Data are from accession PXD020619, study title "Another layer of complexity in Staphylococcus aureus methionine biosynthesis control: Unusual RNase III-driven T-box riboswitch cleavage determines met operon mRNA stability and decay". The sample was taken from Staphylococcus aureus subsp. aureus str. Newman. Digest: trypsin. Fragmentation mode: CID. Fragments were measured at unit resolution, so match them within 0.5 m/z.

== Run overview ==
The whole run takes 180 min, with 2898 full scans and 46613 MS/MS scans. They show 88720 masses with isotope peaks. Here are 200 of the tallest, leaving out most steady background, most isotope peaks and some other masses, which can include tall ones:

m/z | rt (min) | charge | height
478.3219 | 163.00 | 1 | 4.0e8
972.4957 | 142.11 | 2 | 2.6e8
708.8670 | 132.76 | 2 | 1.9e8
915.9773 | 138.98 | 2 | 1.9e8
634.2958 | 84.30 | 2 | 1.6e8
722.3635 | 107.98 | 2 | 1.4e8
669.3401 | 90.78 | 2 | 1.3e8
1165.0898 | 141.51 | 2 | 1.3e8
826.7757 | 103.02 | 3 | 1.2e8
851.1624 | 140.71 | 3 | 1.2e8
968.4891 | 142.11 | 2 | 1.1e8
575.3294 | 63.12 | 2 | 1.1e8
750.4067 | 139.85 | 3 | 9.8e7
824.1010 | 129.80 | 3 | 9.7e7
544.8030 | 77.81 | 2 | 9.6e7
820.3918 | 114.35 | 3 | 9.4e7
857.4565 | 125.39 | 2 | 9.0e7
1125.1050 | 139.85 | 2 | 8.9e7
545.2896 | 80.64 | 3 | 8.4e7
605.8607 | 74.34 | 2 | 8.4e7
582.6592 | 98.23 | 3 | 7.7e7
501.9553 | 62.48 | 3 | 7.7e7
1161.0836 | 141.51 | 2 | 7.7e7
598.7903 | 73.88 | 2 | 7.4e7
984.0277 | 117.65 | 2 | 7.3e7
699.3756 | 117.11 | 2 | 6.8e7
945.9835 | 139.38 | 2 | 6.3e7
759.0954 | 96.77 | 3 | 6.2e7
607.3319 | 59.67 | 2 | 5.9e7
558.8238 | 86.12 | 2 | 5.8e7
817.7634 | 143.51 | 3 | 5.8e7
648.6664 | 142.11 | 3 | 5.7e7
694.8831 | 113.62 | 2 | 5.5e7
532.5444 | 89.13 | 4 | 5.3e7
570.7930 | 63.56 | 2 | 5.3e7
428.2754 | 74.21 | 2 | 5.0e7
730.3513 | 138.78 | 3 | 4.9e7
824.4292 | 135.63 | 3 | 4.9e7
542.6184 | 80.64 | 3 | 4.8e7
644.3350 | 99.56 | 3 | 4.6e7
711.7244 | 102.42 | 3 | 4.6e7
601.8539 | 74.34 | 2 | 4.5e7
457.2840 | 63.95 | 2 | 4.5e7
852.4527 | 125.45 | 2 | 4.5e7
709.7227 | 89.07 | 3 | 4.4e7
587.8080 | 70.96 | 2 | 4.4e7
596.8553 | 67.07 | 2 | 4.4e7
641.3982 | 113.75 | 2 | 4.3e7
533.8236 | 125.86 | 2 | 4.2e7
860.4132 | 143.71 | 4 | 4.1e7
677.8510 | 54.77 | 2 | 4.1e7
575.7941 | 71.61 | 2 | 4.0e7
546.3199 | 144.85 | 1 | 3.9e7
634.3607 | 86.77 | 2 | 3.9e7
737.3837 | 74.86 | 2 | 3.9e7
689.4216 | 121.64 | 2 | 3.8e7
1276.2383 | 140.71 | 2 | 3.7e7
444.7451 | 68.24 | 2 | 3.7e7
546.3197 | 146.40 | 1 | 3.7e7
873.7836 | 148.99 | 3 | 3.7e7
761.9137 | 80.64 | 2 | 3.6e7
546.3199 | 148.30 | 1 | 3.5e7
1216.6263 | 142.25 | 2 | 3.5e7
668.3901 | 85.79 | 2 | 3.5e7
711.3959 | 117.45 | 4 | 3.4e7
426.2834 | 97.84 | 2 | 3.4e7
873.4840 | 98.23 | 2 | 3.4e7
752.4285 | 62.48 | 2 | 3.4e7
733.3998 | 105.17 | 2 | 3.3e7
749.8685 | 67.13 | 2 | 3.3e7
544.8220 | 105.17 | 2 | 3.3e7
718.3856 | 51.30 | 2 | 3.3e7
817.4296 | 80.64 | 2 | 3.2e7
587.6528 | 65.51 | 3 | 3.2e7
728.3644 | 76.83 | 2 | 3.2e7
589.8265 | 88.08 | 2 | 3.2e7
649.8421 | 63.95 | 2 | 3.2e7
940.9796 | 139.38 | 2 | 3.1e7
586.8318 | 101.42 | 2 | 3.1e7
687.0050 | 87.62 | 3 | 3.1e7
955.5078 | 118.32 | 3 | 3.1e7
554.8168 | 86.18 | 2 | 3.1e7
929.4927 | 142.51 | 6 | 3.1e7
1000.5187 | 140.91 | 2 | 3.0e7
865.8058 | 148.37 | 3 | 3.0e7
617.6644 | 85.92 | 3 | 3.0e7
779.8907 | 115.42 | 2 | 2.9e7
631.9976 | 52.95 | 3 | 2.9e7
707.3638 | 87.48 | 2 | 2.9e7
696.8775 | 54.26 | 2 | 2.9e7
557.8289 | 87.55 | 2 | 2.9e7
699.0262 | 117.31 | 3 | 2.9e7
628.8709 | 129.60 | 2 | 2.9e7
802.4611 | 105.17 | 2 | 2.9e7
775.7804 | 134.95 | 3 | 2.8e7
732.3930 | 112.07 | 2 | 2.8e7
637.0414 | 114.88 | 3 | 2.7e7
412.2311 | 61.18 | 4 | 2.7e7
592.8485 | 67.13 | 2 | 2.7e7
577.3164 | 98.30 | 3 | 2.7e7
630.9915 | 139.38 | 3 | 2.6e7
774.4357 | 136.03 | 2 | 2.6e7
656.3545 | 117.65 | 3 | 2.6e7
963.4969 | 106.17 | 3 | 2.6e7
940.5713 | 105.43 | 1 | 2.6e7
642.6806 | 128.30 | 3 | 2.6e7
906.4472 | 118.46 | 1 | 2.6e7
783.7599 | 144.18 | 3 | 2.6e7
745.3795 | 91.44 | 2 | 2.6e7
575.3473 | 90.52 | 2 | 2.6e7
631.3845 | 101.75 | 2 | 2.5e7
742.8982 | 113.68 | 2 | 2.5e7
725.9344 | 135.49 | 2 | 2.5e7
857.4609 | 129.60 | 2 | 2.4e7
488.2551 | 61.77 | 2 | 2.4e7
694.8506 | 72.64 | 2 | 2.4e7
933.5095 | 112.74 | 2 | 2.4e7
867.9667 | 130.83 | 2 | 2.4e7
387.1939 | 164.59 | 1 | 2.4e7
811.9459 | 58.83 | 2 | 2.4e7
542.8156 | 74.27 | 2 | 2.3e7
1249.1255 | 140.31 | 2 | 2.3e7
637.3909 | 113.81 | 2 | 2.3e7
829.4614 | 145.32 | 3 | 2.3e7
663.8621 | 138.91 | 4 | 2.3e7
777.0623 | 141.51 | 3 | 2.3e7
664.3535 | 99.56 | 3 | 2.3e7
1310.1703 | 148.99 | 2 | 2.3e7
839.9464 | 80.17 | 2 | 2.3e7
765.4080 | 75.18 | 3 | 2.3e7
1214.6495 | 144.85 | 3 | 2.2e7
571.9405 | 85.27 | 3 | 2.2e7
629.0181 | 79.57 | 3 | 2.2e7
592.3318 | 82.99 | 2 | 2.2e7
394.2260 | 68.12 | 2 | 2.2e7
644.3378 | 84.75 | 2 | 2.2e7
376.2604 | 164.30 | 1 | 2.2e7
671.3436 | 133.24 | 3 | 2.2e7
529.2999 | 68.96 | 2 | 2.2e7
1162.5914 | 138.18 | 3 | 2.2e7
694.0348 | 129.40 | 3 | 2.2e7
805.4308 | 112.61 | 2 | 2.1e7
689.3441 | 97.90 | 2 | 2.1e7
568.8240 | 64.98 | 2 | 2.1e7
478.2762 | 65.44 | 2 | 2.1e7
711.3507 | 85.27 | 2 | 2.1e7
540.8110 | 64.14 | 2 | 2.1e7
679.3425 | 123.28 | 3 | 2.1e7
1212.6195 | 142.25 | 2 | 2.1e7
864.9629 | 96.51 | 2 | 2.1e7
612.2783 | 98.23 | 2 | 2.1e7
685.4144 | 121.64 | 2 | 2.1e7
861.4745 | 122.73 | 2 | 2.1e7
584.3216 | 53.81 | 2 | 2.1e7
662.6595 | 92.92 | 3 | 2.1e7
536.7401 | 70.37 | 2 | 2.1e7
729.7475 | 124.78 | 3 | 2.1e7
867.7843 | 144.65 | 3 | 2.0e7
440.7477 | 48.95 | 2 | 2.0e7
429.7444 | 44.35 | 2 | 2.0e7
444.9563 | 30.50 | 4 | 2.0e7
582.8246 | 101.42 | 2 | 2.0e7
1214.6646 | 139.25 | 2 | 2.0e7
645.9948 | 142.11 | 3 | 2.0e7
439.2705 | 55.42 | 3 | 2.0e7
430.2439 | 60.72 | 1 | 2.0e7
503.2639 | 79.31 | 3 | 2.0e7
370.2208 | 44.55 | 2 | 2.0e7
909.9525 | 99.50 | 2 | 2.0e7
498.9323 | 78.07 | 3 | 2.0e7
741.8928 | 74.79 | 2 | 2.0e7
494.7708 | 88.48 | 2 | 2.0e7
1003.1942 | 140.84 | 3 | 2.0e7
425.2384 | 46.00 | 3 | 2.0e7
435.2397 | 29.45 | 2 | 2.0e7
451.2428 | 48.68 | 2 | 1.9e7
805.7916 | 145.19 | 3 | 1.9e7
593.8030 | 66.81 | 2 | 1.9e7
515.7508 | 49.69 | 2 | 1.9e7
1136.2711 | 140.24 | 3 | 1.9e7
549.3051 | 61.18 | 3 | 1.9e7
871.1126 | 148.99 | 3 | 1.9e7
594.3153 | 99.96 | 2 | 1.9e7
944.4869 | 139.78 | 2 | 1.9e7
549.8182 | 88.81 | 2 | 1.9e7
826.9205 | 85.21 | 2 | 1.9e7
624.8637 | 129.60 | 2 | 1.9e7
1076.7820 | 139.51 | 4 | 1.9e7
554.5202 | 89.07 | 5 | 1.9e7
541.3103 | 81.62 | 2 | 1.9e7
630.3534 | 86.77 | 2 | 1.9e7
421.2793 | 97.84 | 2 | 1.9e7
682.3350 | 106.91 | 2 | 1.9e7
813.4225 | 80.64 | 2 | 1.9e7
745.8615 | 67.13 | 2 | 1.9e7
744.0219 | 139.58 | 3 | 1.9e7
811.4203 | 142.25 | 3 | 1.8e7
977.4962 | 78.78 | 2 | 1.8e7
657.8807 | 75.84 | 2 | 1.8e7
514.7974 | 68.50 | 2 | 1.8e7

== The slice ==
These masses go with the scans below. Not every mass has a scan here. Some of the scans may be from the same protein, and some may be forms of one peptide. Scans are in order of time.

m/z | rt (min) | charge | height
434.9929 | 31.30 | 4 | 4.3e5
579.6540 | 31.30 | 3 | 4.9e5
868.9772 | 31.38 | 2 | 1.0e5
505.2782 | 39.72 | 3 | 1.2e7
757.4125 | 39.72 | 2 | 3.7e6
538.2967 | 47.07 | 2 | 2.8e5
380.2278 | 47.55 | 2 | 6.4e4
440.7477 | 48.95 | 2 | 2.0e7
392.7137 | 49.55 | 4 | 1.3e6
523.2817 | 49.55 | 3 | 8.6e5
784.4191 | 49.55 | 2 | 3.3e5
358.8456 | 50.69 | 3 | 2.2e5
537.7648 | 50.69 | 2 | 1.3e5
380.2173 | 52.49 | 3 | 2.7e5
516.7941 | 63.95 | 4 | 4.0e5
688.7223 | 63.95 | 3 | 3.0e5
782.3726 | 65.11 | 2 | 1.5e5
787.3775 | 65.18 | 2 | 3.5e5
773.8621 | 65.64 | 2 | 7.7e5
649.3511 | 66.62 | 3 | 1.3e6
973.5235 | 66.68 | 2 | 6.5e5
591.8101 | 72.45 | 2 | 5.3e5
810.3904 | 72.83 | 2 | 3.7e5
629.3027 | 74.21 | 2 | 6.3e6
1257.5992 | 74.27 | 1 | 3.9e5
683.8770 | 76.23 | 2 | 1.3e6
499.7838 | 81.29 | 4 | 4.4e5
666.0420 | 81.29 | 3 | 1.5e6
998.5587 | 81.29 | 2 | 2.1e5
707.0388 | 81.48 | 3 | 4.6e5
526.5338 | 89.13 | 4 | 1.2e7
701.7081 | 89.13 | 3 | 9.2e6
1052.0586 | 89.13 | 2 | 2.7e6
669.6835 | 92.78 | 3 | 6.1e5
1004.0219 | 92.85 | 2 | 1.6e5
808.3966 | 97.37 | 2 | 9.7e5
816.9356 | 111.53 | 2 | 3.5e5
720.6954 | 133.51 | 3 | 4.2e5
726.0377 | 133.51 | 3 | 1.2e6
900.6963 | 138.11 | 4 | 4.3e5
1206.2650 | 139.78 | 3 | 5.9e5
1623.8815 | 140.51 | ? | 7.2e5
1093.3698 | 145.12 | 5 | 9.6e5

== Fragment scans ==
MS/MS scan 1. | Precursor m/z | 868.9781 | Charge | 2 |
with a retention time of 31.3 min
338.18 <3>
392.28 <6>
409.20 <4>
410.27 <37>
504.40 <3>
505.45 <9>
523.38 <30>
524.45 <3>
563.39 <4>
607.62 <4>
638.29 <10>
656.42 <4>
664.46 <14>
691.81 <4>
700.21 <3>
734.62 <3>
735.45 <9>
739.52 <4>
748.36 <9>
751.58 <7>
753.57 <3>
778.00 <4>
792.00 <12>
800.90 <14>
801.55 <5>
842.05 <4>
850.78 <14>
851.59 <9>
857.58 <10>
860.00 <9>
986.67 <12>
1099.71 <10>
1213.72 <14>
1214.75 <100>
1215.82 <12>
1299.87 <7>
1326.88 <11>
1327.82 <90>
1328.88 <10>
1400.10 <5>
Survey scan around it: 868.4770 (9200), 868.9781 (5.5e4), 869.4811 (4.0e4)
Peptide candidates:
1) GR[+10.0083]NPQTGK[+8.0142]EIDIPASK[+8.0142] (0.99)
Peak labels:
- 410.27: y4
- 523.38: y5
- 638.29: y6
- 751.58: y7
- 338.18: b3
- 563.39: b5
- 664.46: b6
- 857.58: b8
- 986.67: b9
- 1099.71: b10
- 1214.75: b11
- 1327.82: b12
- 792.00: b15++
- 392.28: y4-H2O
- 505.45: y5-H2O
- 734.62: y7-NH3
- 1299.87: a12
- 860.00: parent-H2O++
- 524.45: y5 isotope
- 1215.82: b11 isotope
- 1328.88: b12 isotope

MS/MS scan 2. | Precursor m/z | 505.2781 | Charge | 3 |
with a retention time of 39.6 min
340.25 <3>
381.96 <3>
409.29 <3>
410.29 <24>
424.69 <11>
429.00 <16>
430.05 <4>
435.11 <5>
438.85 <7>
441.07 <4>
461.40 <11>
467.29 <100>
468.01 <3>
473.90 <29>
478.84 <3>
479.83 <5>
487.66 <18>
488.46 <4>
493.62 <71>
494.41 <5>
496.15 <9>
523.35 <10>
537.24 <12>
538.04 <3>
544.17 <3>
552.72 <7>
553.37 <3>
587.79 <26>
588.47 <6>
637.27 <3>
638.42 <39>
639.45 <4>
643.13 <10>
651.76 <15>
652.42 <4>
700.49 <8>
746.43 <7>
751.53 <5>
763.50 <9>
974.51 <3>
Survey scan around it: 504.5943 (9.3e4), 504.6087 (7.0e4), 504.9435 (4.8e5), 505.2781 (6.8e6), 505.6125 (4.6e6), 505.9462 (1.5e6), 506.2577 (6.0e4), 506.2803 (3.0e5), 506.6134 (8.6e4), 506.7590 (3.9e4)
Compared with scan 1, the neutral mass is about 223.13 Da lighter. The peaks in common include scan 1's y4, y5, y6 and y7. Shifted by that mass: scan 1's b5 to 340.25 (b3 here), b9 to 763.50 (b7 here).
Peptide candidates:
1) NPQTGK[+8.0142]EIDIPASK[+8.0142] (0.99)
Peak labels:
- 410.29: y4
- 523.35: y5
- 638.42: y6
- 751.53: y7
- 537.24: y10++
- 587.79: y11++
- 651.76: y12++
- 700.49: y13++
- 467.29: y13+++
- 340.25: b3
- 763.50: b7
- 438.85: b8++
- 496.15: b9++
- 643.13: y12-H2O++
- 746.43: b7-NH3
- 974.51: b9-NH3
- 639.45: y6 isotope

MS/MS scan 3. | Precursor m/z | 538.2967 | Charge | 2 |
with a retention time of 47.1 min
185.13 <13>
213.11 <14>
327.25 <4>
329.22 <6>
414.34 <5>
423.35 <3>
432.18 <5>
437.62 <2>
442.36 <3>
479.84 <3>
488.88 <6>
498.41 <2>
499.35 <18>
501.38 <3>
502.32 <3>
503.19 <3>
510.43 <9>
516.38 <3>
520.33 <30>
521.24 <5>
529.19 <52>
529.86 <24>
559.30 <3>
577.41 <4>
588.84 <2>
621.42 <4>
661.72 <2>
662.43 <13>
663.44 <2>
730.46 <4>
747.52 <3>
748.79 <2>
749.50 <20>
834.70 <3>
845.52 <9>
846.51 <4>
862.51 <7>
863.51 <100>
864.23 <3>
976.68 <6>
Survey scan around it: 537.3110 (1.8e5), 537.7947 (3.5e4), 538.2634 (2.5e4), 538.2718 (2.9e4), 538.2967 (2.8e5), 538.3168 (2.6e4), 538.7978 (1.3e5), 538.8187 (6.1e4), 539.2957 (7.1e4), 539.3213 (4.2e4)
Peptide candidates:
1) VLNSYGLSSK[+8.0142] (0.99)
Peak labels:
- 329.22: y3
- 442.36: y4
- 499.35: y5
- 662.43: y6
- 749.50: y7
- 863.51: y8
- 976.68: y9
- 488.88: y9++
- 213.11: b2
- 327.25: b3
- 414.34: b4
- 577.41: b5
- 747.52: b7
- 845.52: y8-H2O
- 559.30: b5-H2O
- 730.46: b7-NH3
- 185.13: a2
- 529.19: parent-H2O++
- 663.44: y6 isotope

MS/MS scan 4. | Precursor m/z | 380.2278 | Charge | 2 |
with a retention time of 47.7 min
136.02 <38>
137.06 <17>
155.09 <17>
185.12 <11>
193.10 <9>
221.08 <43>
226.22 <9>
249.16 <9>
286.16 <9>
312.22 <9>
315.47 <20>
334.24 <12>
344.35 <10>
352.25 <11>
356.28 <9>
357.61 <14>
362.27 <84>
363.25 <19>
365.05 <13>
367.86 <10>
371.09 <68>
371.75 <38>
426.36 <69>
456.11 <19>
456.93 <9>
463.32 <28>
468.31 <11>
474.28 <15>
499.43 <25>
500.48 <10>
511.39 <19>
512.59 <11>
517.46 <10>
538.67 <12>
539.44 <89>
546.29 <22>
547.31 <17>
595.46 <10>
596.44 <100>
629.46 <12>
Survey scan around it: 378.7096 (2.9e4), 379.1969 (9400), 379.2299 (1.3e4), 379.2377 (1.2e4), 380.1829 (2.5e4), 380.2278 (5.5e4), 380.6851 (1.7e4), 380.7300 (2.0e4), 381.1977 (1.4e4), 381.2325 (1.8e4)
Peptide candidates:
1) YGISIAK[+8.0142] (0.99)
Peak labels:
- 155.09: y1
- 226.22: y2
- 426.36: y4
- 539.44: y5
- 596.44: y6
- 221.08: b2
- 334.24: b3
- 193.10: a2
- 371.09: parent-H2O++

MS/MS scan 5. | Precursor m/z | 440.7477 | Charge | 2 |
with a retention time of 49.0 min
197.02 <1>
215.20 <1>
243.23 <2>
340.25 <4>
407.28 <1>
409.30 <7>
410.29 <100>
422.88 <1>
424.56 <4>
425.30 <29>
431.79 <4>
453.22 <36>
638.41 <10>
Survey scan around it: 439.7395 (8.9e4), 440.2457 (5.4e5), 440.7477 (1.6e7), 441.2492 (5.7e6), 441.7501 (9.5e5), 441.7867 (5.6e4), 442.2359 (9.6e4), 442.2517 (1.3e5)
Relative to scan 1, the neutral mass is about 856.46 Da lighter. Recurring here: that scan's y4 and y6. Moved by the same mass: scan 1's b10 to 243.23 (b2 here).
Peptide candidates:
1) EIDIPASK[+8.0142] (0.55)
Peak labels:
- 410.29: y4
- 638.41: y6
- 243.23: b2
- 340.25: b3-H2O
- 453.22: b4-H2O
- 215.20: a2
- 431.79: parent-H2O++

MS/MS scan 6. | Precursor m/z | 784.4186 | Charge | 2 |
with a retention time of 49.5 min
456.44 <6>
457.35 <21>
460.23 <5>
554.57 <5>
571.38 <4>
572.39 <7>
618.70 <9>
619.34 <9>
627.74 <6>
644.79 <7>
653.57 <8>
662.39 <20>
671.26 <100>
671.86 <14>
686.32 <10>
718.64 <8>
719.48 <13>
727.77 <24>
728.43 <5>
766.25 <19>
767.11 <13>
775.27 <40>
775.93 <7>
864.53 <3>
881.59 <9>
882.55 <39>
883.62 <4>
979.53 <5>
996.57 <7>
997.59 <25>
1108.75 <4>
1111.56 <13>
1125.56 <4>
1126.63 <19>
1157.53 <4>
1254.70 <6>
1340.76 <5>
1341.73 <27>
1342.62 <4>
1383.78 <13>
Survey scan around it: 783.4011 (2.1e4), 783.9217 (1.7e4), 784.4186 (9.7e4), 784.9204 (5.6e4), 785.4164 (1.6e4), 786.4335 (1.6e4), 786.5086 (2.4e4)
Peptide candidates:
1) ILSQEDYFDK[+8.0142]K[+8.0142]R[+10.0083] (0.99)
Peak labels:
- 457.35: y3
- 572.39: y4
- 719.48: y5
- 882.55: y6
- 997.59: y7
- 1126.63: y8
- 1254.70: y9
- 1341.73: y10
- 671.26: y10++
- 571.38: b5
- 686.32: b6
- 996.57: b8
- 1111.56: b9
- 1383.78: b11
- 864.53: y6-H2O
- 1108.75: y8-H2O
- 662.39: y10-H2O++
- 775.27: parent-H2O++
- 883.62: y6 isotope
- 1342.62: y10 isotope

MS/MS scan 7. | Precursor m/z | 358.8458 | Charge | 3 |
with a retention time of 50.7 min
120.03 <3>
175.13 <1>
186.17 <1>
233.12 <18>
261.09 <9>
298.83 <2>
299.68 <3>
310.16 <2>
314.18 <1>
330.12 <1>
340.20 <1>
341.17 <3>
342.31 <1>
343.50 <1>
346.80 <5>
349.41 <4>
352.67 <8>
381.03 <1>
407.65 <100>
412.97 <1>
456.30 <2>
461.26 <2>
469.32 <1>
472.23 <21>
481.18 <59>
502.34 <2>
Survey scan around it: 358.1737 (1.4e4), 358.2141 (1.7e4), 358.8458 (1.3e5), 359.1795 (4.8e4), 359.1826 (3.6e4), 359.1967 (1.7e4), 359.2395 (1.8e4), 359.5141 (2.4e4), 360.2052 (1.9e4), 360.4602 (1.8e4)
Peptide candidates:
1) LFSEHFER[+10.0083] (0.99)
Peak labels:
- 461.26: y3
- 299.68: y4++
- 407.65: y6++
- 481.18: y7++
- 261.09: b2
- 472.23: y7-H2O++
- 233.12: a2
- 120.03: F immonium

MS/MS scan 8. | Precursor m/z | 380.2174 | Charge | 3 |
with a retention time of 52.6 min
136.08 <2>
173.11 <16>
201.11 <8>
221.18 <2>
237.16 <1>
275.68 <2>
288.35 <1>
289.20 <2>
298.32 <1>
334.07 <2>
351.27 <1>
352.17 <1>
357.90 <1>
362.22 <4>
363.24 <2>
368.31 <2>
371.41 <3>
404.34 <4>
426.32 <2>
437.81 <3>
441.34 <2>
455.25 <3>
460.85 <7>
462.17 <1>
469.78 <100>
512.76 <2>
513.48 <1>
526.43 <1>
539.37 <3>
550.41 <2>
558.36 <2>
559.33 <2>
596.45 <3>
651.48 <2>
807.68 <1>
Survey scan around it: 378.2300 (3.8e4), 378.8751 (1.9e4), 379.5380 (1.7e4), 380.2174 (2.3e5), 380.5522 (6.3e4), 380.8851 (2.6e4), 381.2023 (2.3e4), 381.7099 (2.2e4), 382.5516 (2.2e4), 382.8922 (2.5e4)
Peptide candidates:
1) TVSAAM[+15.9949]K[+8.0142]QLR[+10.0083] (0.60)
Peak labels:
- 469.78: y8++
- 201.11: b2
- 289.20: b6++
- 460.85: y8-H2O++
- 173.11: a2

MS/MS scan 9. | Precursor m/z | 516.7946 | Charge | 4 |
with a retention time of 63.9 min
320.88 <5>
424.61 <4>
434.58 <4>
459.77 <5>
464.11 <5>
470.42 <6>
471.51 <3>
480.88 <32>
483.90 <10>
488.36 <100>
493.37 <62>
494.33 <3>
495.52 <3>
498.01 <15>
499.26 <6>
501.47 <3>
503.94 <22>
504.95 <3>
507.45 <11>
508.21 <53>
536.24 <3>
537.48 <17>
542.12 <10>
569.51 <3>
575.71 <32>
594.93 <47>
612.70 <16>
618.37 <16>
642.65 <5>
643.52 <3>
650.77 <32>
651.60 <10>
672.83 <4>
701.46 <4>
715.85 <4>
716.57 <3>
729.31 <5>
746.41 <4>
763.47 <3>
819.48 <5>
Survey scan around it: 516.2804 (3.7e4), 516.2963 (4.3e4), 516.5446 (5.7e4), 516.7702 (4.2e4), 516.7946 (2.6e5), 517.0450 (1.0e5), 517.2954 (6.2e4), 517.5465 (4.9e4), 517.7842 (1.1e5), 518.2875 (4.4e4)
Peptide candidates:
1) NPQTGK[+8.0142]EIDIPASK[+8.0142]VPAFK[+8.0142] (0.99)
Peak labels:
- 470.42: y4
- 569.51: y5
- 480.88: y9++
- 537.48: y10++
- 594.93: y11++
- 715.85: y13++
- 542.12: y15+++
- 575.71: y16+++
- 618.37: y17+++
- 650.77: y18+++
- 498.01: b5
- 763.47: b7
- 746.41: b7-NH3
- 612.70: y17-H2O+++ or y17-NH3+++

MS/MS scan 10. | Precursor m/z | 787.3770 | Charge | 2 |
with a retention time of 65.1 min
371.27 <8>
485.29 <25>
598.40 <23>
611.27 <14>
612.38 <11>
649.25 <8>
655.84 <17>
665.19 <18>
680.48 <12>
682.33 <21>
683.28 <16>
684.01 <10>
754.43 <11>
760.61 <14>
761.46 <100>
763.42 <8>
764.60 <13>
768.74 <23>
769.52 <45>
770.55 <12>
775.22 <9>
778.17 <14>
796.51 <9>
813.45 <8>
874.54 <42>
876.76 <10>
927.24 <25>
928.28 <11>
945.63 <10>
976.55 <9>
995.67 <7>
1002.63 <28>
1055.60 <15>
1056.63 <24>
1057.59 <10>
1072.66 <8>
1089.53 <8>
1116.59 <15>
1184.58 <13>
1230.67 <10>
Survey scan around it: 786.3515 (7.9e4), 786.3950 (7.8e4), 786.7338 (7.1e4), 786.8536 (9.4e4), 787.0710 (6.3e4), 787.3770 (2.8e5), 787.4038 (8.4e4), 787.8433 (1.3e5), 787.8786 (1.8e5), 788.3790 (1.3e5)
Peptide candidates:
1) EDVNNGAIYINGER[+10.0083] (0.99)
Peak labels:
- 371.27: y3
- 485.29: y4
- 598.40: y5
- 761.46: y6
- 874.54: y7
- 945.63: y8
- 1002.63: y9
- 1116.59: y10
- 1230.67: y11
- 813.45: b8
- 976.55: b9
- 1089.53: b10
- 611.27: b6-H2O
- 682.33: b7-H2O
- 796.51: b8-NH3
- 1072.66: b10-NH3

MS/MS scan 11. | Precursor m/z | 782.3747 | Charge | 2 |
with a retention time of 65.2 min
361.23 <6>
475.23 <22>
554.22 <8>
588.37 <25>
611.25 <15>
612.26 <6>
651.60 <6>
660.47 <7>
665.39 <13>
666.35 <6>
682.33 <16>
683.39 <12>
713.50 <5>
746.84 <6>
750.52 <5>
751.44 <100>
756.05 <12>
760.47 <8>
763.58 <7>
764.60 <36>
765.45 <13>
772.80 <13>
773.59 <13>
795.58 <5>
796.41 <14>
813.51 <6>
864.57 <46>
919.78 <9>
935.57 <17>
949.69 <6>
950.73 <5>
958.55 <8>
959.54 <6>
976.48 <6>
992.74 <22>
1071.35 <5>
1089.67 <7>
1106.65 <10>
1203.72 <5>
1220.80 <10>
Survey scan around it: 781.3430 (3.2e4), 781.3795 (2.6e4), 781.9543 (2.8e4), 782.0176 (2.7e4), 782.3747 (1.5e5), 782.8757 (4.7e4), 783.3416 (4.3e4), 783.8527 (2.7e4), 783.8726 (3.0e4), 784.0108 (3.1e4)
Compared with scan 10, this peptide measures about 10.00 Da lighter. Shared peaks include that scan's b8 and b9. Shifted by that mass: that scan's y3 to 361.23, y4 to 475.23, y5 to 588.37, y6 to 751.44, y7 to 864.57.
Peptide candidates:
1) EDVNNGAIYINGER (0.99)
Peak labels:
- 361.23: y3
- 475.23: y4
- 588.37: y5
- 751.44: y6
- 864.57: y7
- 935.57: y8
- 992.74: y9
- 1106.65: y10
- 1220.80: y11
- 660.47: y12++
- 813.51: b8
- 976.48: b9
- 651.60: y12-H2O++
- 554.22: b5-H2O
- 611.25: b6-H2O
- 682.33: b7-H2O
- 795.58: b8-H2O
- 796.41: b8-NH3
- 958.55: b9-H2O

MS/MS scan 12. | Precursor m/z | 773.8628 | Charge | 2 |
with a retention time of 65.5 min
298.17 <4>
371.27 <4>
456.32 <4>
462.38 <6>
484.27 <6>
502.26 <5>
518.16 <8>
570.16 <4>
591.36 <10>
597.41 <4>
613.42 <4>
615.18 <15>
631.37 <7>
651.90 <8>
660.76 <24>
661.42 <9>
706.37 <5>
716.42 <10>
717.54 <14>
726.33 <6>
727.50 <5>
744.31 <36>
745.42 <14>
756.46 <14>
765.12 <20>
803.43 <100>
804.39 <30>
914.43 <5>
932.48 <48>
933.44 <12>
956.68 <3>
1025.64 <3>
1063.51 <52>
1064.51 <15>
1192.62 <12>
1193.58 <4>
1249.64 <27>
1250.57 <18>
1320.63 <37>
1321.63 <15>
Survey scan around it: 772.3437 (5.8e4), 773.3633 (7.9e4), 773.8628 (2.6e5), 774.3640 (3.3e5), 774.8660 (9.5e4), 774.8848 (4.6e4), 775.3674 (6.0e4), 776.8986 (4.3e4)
Peptide candidates:
1) ILAGEMEPDEGSYK[+8.0142] (0.99)
Peak labels:
- 462.38: y4
- 591.36: y5
- 706.37: y6
- 803.43: y7
- 932.48: y8
- 1063.51: y9
- 1192.62: y10
- 1249.64: y11
- 1320.63: y12
- 660.76: y12++
- 717.54: y13++
- 298.17: b3
- 484.27: b5
- 615.18: b6
- 744.31: b7
- 956.68: b9
- 914.43: y8-H2O
- 651.90: y12-H2O++
- 597.41: b6-H2O
- 726.33: b7-H2O
- 456.32: a5
- 716.42: a7
- 765.12: parent-H2O++
- 745.42: b7 isotope
- 804.39: y7 isotope
- 933.44: y8 isotope
- 1064.51: y9 isotope
- 1193.58: y10 isotope
- 1250.57: y11 isotope
- 1321.63: y12 isotope

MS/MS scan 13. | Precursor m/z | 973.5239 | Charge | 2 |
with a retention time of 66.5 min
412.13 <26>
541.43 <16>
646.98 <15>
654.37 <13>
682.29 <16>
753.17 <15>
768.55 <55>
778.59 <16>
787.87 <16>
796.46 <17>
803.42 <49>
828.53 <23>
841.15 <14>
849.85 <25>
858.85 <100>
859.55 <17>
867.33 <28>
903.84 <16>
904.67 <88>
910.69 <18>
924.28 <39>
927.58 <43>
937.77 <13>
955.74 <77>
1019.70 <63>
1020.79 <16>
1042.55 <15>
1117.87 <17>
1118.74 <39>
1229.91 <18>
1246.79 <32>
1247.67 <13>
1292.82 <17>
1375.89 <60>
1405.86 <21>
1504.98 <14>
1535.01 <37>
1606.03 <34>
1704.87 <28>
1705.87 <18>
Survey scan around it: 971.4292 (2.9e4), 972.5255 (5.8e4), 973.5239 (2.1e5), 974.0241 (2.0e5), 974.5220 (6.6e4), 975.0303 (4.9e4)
Peptide candidates:
1) VLQTEEQVDK[+8.0142]NIEGISK[+8.0142] (0.99)
Peak labels:
- 541.43: y5
- 654.37: y6
- 768.55: y7
- 904.67: y8
- 1019.70: y9
- 1118.74: y10
- 1246.79: y11
- 1375.89: y12
- 1504.98: y13
- 753.17: y13++
- 1606.03: y14
- 803.42: y14++
- 924.28: y16++
- 828.53: b7
- 927.58: b8
- 1042.55: b9
- 1292.82: b11
- 646.98: b11++
- 1405.86: b12
- 1535.01: b13
- 796.46: b14++
- 1704.87: b15
- 1020.79: y9 isotope
- 1247.67: y11 isotope
- 1705.87: b15 isotope

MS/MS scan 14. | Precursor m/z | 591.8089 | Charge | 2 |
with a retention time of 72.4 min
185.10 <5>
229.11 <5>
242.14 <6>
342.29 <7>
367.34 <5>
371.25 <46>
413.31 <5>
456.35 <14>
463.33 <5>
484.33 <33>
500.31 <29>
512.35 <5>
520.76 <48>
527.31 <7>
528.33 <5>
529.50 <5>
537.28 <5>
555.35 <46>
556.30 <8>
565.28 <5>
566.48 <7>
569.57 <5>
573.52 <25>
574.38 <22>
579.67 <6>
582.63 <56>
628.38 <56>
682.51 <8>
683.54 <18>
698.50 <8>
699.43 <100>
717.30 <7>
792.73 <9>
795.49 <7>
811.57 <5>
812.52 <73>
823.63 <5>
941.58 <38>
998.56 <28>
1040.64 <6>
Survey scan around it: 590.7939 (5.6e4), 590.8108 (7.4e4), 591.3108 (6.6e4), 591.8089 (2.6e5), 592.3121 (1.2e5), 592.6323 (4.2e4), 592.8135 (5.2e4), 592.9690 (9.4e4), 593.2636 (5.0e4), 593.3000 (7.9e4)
Peptide candidates:
1) AAVELAQEWR[+10.0083] (0.99)
Peak labels:
- 185.10: y1
- 500.31: y3
- 628.38: y4
- 699.43: y5
- 812.52: y6
- 941.58: y7
- 1040.64: y8
- 520.76: y8++
- 242.14: b3
- 484.33: b5
- 555.35: b6
- 683.54: b7
- 998.56: b9
- 682.51: y5-NH3
- 537.28: b6-H2O
- 456.35: a5
- 527.31: a6
- 371.25: y2 or b4
- 582.63: parent-H2O++
- 556.30: b6 isotope

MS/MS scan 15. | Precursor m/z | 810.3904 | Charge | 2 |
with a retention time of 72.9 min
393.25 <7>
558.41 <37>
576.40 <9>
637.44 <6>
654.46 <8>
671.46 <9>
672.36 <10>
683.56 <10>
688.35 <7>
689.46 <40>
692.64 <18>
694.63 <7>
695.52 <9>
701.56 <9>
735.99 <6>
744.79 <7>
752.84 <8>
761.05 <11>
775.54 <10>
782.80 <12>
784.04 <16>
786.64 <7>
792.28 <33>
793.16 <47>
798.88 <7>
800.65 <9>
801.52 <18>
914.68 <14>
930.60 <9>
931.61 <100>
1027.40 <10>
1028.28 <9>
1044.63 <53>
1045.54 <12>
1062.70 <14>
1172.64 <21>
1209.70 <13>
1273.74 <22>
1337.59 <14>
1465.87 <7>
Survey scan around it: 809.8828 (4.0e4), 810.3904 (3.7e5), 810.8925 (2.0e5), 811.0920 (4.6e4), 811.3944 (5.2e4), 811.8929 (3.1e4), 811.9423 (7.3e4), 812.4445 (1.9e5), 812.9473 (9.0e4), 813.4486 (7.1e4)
Peptide candidates:
1) MSQTQINQMFQQK[+8.0142] (0.99)
Peak labels:
- 558.41: y4
- 931.61: y7
- 1044.63: y8
- 1172.64: y9
- 1273.74: y10
- 637.44: y10++
- 701.56: y11++
- 744.79: y12++
- 576.40: b5
- 1062.70: b9
- 1209.70: b10
- 1337.59: b11
- 1465.87: b12
- 393.25: y3-H2O
- 692.64: y11-H2O++
- 735.99: y12-H2O++
- 672.36: b6-NH3
- 786.64: b7-NH3
- 671.46: b6-H2O or y5-H2O
- 689.46: y5 or b6
- 801.52: parent-H2O++

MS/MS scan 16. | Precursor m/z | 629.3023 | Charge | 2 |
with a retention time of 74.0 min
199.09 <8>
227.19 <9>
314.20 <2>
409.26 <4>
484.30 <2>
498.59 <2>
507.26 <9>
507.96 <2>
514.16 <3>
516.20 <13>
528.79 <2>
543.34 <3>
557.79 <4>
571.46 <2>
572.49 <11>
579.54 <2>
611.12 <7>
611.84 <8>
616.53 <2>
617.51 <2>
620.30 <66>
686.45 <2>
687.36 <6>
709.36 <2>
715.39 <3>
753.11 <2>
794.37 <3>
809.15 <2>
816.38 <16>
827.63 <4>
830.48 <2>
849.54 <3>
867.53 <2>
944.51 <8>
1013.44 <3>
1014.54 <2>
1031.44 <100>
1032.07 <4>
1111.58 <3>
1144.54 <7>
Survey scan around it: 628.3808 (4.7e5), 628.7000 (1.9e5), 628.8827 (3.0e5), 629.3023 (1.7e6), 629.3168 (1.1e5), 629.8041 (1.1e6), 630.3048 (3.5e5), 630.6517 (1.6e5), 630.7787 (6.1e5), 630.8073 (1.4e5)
Compared with scan 6, the neutral mass is about 310.23 Da lighter. Shared peaks include that scan's b5, b6 and b9. Shifted by that mass: scan 6's y5 to 409.26 (y3 here), y6 to 572.49 (y4 here), y7 to 687.36 (y5 here), y8 to 816.38 (y6 here), y9 to 944.51 (y7 here).
Peptide candidates:
1) ILSQEDYFDK (0.99)
Peak labels:
- 409.26: y3
- 572.49: y4
- 687.36: y5
- 816.38: y6
- 944.51: y7
- 1031.44: y8
- 516.20: y8++
- 1144.54: y9
- 227.19: b2
- 314.20: b3
- 571.46: b5
- 686.45: b6
- 849.54: b7
- 1111.58: b9
- 1013.44: y8-H2O
- 507.26: y8-H2O++
- 199.09: a2
- 543.34: a5
- 620.30: parent-H2O++

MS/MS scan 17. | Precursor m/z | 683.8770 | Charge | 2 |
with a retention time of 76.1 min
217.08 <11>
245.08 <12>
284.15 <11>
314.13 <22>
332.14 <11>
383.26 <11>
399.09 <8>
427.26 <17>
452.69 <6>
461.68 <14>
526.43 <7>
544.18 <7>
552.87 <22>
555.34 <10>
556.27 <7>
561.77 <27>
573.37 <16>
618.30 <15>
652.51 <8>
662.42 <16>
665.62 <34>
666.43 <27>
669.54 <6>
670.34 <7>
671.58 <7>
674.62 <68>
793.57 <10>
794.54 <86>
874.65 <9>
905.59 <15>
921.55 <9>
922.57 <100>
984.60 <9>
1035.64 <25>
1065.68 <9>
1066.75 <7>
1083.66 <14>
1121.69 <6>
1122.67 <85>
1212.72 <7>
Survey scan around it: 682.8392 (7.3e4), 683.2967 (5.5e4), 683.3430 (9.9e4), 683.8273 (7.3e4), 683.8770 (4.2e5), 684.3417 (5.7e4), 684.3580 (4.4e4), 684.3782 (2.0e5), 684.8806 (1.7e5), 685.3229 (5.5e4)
Peptide candidates:
1) MLSIQNPSLVEK[+8.0142] (0.99)
Peak labels:
- 284.15: y2
- 383.26: y3
- 794.54: y7
- 922.57: y8
- 461.68: y8++
- 1035.64: y9
- 1122.67: y10
- 561.77: y10++
- 618.30: y11++
- 245.08: b2
- 332.14: b3
- 573.37: b5
- 984.60: b9
- 1083.66: b10
- 1212.72: b11
- 662.42: y6-H2O
- 905.59: y8-NH3
- 552.87: y10-H2O++
- 314.13: b3-H2O
- 427.26: b4-H2O
- 555.34: b5-H2O
- 669.54: b6-H2O
- 670.34: b6-NH3
- 1065.68: b10-H2O
- 217.08: a2
- 674.62: parent-H2O++

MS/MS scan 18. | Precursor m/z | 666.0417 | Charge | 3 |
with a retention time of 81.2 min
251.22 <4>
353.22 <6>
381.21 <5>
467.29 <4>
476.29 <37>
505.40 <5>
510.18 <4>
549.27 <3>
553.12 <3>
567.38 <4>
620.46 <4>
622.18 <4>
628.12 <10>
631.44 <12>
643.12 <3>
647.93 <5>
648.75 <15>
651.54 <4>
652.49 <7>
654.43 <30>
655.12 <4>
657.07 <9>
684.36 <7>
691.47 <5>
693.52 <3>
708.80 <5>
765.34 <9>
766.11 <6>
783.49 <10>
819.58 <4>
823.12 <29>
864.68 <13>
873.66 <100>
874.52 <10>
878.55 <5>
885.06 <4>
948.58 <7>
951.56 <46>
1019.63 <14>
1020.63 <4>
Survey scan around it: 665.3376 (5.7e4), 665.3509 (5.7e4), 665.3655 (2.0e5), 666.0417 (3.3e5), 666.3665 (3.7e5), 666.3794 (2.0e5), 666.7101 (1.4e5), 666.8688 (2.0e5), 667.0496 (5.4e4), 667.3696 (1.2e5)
Peptide candidates:
1) NK[+8.0142]TDLINAVAEQADLTK[+8.0142]K[+8.0142] (0.99)
Peak labels:
- 505.40: y4
- 620.46: y5
- 691.47: y6
- 819.58: y7
- 948.58: y8
- 1019.63: y9
- 652.49: y12++
- 765.34: y14++
- 823.12: y15++
- 873.66: y16++
- 628.12: y17+++
- 251.22: b2
- 467.29: b4
- 693.52: b6
- 878.55: b8
- 864.68: y16-H2O++
- 1020.63: y9 isotope

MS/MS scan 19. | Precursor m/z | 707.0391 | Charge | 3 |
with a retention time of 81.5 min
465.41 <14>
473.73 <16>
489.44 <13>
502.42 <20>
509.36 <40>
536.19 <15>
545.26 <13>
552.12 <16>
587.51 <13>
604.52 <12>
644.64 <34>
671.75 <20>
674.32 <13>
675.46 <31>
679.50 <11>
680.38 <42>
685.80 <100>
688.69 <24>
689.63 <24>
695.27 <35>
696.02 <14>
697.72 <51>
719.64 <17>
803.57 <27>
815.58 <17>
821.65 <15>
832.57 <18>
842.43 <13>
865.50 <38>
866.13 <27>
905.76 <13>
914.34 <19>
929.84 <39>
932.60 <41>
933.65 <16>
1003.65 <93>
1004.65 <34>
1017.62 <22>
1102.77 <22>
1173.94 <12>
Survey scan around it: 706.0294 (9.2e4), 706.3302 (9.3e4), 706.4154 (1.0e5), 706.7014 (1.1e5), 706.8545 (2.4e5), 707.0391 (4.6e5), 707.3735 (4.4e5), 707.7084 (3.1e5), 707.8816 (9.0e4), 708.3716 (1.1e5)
Peptide candidates:
1) M[+15.9949]NKTDLINAVAEQADLTKK (0.99)
Peak labels:
- 489.44: y4
- 604.52: y5
- 675.46: y6
- 803.57: y7
- 932.60: y8
- 1003.65: y9
- 502.42: y9++
- 1102.77: y10
- 552.12: y10++
- 644.64: y12++
- 865.50: y16++
- 929.84: y17++
- 832.57: b7
- 1017.62: b9
- 509.36: b9++
- 587.51: y11++ or y5-NH3
- 933.65: y8 isotope
- 1004.65: y9 isotope

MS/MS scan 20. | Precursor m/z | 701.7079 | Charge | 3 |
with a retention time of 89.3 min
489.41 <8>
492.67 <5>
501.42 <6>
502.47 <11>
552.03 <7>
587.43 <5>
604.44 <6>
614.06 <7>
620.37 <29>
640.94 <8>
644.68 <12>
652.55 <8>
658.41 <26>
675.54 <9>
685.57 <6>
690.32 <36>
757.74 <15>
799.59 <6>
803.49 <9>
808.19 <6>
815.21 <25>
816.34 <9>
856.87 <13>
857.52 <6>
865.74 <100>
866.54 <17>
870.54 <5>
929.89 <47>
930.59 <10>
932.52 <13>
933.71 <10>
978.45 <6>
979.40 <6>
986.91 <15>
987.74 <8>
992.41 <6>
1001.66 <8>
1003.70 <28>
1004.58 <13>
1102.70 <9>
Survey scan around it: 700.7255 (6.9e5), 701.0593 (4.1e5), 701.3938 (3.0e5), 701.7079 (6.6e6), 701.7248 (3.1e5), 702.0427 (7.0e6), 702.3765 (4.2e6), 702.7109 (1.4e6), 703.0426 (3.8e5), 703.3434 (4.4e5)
Relative to scan 19, the neutral mass is about 15.99 Da lighter. Shared peaks include that scan's y8, y9, y9++, y10, y10++, y12++, y16++ and y17++. Moved by the same mass, divided by the ion's charge: that scan's b9 to 1001.66, b9++ to 501.42.
Peptide candidates:
1) MNKTDLINAVAEQADLTKK (0.99)
Peak labels:
- 489.41: y4
- 604.44: y5
- 675.54: y6
- 803.49: y7
- 932.52: y8
- 1003.70: y9
- 502.47: y9++
- 1102.70: y10
- 552.03: y10++
- 644.68: y12++
- 757.74: y14++
- 815.21: y15++
- 865.74: y16++
- 929.89: y17++
- 620.37: y17+++
- 986.91: y18++
- 930.59: b8
- 1001.66: b9
- 501.42: b9++
- 808.19: b15++
- 979.40: b18++
- 685.57: b6-H2O
- 658.41: y18+++ or y6-NH3
- 933.71: y8 isotope
- 1004.58: y9 isotope

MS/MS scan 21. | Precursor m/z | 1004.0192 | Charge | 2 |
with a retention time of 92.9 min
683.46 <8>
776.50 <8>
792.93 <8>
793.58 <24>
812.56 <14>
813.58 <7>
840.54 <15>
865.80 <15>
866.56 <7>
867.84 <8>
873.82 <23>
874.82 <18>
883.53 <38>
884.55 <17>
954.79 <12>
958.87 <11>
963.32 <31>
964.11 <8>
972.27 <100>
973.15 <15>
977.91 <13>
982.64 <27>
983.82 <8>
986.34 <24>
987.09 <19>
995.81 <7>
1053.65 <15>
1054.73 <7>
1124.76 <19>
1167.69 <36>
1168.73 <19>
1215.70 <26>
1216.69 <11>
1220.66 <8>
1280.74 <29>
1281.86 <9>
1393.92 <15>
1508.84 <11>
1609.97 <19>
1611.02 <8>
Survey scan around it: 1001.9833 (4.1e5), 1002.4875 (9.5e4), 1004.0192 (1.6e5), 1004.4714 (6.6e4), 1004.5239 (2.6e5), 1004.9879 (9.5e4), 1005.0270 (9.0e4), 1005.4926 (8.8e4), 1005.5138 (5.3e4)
Peptide candidates:
1) M[+15.9949]NK[+8.0142]TDLINAVAEQADLTK[+8.0142] (0.99)
Peak labels:
- 683.46: y6
- 812.56: y7
- 883.53: y8
- 982.64: y9
- 1053.65: y10
- 1167.69: y11
- 1280.74: y12
- 1393.92: y13
- 1508.84: y14
- 1609.97: y15
- 873.82: y16++
- 840.54: b7
- 1124.76: b10
- 813.58: y7 isotope
- 884.55: y8 isotope
- 983.82: y9 isotope
- 1054.73: y10 isotope
- 1168.73: y11 isotope
- 1281.86: y12 isotope
- 1611.02: y15 isotope

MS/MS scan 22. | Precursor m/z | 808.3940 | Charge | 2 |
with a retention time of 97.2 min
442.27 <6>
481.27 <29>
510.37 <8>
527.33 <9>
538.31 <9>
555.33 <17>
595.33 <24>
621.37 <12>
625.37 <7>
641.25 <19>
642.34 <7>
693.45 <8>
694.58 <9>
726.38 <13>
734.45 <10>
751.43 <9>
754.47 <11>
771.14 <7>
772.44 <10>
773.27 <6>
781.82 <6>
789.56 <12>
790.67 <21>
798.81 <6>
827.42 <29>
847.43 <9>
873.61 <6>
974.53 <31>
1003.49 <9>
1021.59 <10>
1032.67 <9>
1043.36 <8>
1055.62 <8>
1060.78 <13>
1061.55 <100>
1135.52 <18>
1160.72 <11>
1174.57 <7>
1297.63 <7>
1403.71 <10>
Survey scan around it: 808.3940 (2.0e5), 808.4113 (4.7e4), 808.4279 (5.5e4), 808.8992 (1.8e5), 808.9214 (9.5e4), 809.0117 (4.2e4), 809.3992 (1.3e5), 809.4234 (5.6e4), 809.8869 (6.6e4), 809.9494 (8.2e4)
Peptide candidates:
1) VLDNISFTMNPNDK[+8.0142] (0.99)
Peak labels:
- 481.27: y4
- 595.33: y5
- 726.38: y6
- 827.42: y7
- 974.53: y8
- 1061.55: y9
- 1174.57: y10
- 1403.71: y12
- 442.27: b4
- 555.33: b5
- 789.56: b7
- 1021.59: b9
- 1135.52: b10
- 693.45: y12-H2O++
- 538.31: b5-NH3
- 625.37: b6-NH3
- 772.44: b7-NH3
- 873.61: b8-NH3
- 1003.49: b9-H2O
- 527.33: a5
- 773.27: b7-NH3 isotope

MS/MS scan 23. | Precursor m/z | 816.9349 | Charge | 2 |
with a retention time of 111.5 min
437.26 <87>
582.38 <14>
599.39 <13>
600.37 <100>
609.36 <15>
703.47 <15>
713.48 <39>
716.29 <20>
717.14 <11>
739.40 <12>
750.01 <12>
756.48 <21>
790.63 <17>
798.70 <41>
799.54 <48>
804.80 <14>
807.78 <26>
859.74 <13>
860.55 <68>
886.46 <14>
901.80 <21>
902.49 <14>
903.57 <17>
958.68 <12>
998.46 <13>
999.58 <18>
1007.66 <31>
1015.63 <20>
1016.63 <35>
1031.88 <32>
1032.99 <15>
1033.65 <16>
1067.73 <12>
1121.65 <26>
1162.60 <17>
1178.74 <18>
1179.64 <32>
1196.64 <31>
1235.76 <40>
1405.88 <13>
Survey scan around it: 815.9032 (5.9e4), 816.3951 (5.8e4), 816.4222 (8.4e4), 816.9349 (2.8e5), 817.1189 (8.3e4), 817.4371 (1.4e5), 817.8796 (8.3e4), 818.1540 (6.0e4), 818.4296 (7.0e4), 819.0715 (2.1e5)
Peptide candidates:
1) LNGLNNFFIYPGQK[+8.0142] (0.99)
Peak labels:
- 437.26: y4
- 600.37: y5
- 713.48: y6
- 860.55: y7
- 1007.66: y8
- 1121.65: y9
- 1235.76: y10
- 1405.88: y12
- 703.47: y12++
- 1033.65: b9
- 1196.64: b10
- 582.38: y5-H2O
- 609.36: b6-NH3
- 756.48: b7-NH3
- 902.49: b8-H2O
- 903.57: b8-NH3
- 1015.63: b9-H2O
- 1016.63: b9-NH3
- 1178.74: b10-H2O
- 1179.64: b10-NH3

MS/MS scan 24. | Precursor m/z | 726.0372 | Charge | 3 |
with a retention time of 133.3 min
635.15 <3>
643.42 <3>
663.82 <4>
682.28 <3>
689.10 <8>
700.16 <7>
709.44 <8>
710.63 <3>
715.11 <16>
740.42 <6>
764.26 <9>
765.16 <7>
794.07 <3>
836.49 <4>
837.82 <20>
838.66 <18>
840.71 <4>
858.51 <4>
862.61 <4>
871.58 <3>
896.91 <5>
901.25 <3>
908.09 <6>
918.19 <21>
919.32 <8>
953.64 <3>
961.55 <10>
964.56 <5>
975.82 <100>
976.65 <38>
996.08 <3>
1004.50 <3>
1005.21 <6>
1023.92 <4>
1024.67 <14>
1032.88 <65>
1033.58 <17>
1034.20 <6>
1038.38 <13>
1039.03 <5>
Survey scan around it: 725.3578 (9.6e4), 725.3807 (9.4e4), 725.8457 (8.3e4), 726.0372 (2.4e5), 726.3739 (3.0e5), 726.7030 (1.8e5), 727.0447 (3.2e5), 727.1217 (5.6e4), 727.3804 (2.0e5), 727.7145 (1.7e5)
Peptide candidates:
1) INDC[+57.0215]FELLSMVTYADK[+8.0142]LK[+8.0142] (0.25)
Peak labels:
- 953.64: y8
- 764.26: y13++
- 837.82: y14++
- 836.49: y7-H2O

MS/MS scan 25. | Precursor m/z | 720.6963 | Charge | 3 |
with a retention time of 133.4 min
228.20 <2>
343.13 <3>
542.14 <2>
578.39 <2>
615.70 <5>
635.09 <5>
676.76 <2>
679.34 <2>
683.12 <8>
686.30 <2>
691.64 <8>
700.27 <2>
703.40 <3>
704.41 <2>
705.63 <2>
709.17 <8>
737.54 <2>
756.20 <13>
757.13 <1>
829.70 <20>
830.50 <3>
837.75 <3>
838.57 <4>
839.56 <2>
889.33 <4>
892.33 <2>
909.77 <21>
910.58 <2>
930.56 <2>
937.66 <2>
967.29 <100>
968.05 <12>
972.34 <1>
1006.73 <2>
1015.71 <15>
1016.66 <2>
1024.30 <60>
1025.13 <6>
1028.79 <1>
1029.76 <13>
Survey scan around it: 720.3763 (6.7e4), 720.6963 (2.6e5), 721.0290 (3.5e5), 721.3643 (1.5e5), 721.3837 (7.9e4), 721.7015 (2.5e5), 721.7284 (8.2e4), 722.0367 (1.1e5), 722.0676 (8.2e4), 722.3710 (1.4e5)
Peptide candidates:
1) INDC[+57.0215]FELLSMVTYADKLK (0.99)
Peak labels:
- 838.57: y7
- 578.39: y10++
- 635.09: y11++
- 691.64: y12++
- 756.20: y13++
- 909.77: y15++
- 967.29: y16++
- 1024.30: y17++
- 343.13: b3
- 892.33: b7
- 703.40: b12-H2O++
- 829.70: y14++ or b14++
- 839.56: y7 isotope

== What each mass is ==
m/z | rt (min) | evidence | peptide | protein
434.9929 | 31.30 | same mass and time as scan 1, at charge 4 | GR[+10.0083]NPQTGK[+8.0142]EIDIPASK[+8.0142] | hup
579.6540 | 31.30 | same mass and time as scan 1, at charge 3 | GR[+10.0083]NPQTGK[+8.0142]EIDIPASK[+8.0142] | hup
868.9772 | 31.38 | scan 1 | GR[+10.0083]NPQTGK[+8.0142]EIDIPASK[+8.0142] | hup
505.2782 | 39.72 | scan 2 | NPQTGK[+8.0142]EIDIPASK[+8.0142] | hup
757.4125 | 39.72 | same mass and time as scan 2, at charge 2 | NPQTGK[+8.0142]EIDIPASK[+8.0142] | hup
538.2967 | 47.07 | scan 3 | VLNSYGLSSK[+8.0142] | gyrB
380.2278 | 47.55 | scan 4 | YGISIAK[+8.0142] | sle1
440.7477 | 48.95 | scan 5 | EIDIPASK[+8.0142] (uncertain) | hup, if the peptide is right
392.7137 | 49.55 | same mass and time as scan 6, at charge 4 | ILSQEDYFDK[+8.0142]K[+8.0142]R[+10.0083] | sarA
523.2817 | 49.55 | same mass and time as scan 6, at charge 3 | ILSQEDYFDK[+8.0142]K[+8.0142]R[+10.0083] | sarA
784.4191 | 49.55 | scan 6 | ILSQEDYFDK[+8.0142]K[+8.0142]R[+10.0083] | sarA
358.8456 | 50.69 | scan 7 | LFSEHFER[+10.0083] | gyrB
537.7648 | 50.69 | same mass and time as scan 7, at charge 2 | LFSEHFER[+10.0083] | gyrB
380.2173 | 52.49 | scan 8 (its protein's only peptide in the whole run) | TVSAAM[+15.9949]K[+8.0142]QLR[+10.0083] (uncertain) | Cytosolic protein (A0A380E2V9), if the peptide is right (rests on one peptide)
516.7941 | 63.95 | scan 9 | NPQTGK[+8.0142]EIDIPASK[+8.0142]VPAFK[+8.0142] | hup
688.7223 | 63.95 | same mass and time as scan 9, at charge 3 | NPQTGK[+8.0142]EIDIPASK[+8.0142]VPAFK[+8.0142] | hup
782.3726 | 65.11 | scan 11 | EDVNNGAIYINGER | tyrS
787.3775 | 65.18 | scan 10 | EDVNNGAIYINGER[+10.0083] | tyrS
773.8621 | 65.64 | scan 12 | ILAGEMEPDEGSYK[+8.0142] | ABC transporter ATP-binding protein (A0A0H3KCP0)
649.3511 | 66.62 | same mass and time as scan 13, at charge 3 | VLQTEEQVDK[+8.0142]NIEGISK[+8.0142] | tyrS
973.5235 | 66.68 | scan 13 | VLQTEEQVDK[+8.0142]NIEGISK[+8.0142] | tyrS
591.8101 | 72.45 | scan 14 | AAVELAQEWR[+10.0083] | hslV
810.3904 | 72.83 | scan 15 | MSQTQINQMFQQK[+8.0142] | dltD
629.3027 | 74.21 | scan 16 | ILSQEDYFDK | sarA
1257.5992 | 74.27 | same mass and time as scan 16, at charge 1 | ILSQEDYFDK | sarA
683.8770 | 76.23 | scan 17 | MLSIQNPSLVEK[+8.0142] | purE
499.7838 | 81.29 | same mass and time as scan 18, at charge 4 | NK[+8.0142]TDLINAVAEQADLTK[+8.0142]K[+8.0142] | hup
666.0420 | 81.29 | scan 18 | NK[+8.0142]TDLINAVAEQADLTK[+8.0142]K[+8.0142] | hup
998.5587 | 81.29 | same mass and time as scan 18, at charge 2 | NK[+8.0142]TDLINAVAEQADLTK[+8.0142]K[+8.0142] | hup
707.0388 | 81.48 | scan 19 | M[+15.9949]NKTDLINAVAEQADLTKK | hup
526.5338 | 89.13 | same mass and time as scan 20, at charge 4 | MNKTDLINAVAEQADLTKK | hup
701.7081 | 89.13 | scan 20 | MNKTDLINAVAEQADLTKK | hup
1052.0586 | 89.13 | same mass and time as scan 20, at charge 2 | MNKTDLINAVAEQADLTKK | hup
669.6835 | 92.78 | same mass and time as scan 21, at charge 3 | M[+15.9949]NK[+8.0142]TDLINAVAEQADLTK[+8.0142] | hup
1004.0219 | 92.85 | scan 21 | M[+15.9949]NK[+8.0142]TDLINAVAEQADLTK[+8.0142] | hup
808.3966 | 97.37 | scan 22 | VLDNISFTMNPNDK[+8.0142] | ABC transporter ATP-binding protein (A0A0H3KCP0)
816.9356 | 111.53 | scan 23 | LNGLNNFFIYPGQK[+8.0142] | sle1
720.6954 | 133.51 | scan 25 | INDC[+57.0215]FELLSMVTYADKLK | sarA
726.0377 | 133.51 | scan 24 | INDC[+57.0215]FELLSMVTYADK[+8.0142]LK[+8.0142] (only a guess) | sarA, if the peptide is right
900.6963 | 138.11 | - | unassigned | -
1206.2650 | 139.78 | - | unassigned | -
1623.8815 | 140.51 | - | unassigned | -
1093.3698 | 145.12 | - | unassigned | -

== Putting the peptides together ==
- Scans 1, 2, 9, 18, 19, 20 and 21: 6 peptides of DNA-binding protein HU (hup, Q99U17). These scans cover residues 1-19 and 60-80 of its 90 residues. Scan 5 may belong here too.
- Scans 3 and 7: 2 peptides of DNA gyrase subunit B (gyrB, P0A0K8). These scans cover residues 303-312 and 363-370 of its 644 residues.
- Scans 4 and 23: 2 peptides of N-acetylmuramoyl-L-alanine amidase sle1 (sle1, P0C1U7). These scans cover residues 44-50 and 118-131 of its 334 residues.
- Scans 6, 16 and 25: 3 peptides of Transcriptional regulator SarA (sarA, A6QES8). These scans cover residues 6-23 and 73-84 of its 124 residues. Scan 24 may belong here too.
- Scans 10, 11 and 13: 2 peptides of Tyrosine--tRNA ligase (tyrS, A6QHR2). These scans cover residues 89-105 and 373-386 of its 420 residues.
- Scans 12 and 22: 2 peptides of ABC transporter ATP-binding protein (NWMN_1303, A0A0H3KCP0). These scans cover residues 334-347 and 364-377 of its 533 residues.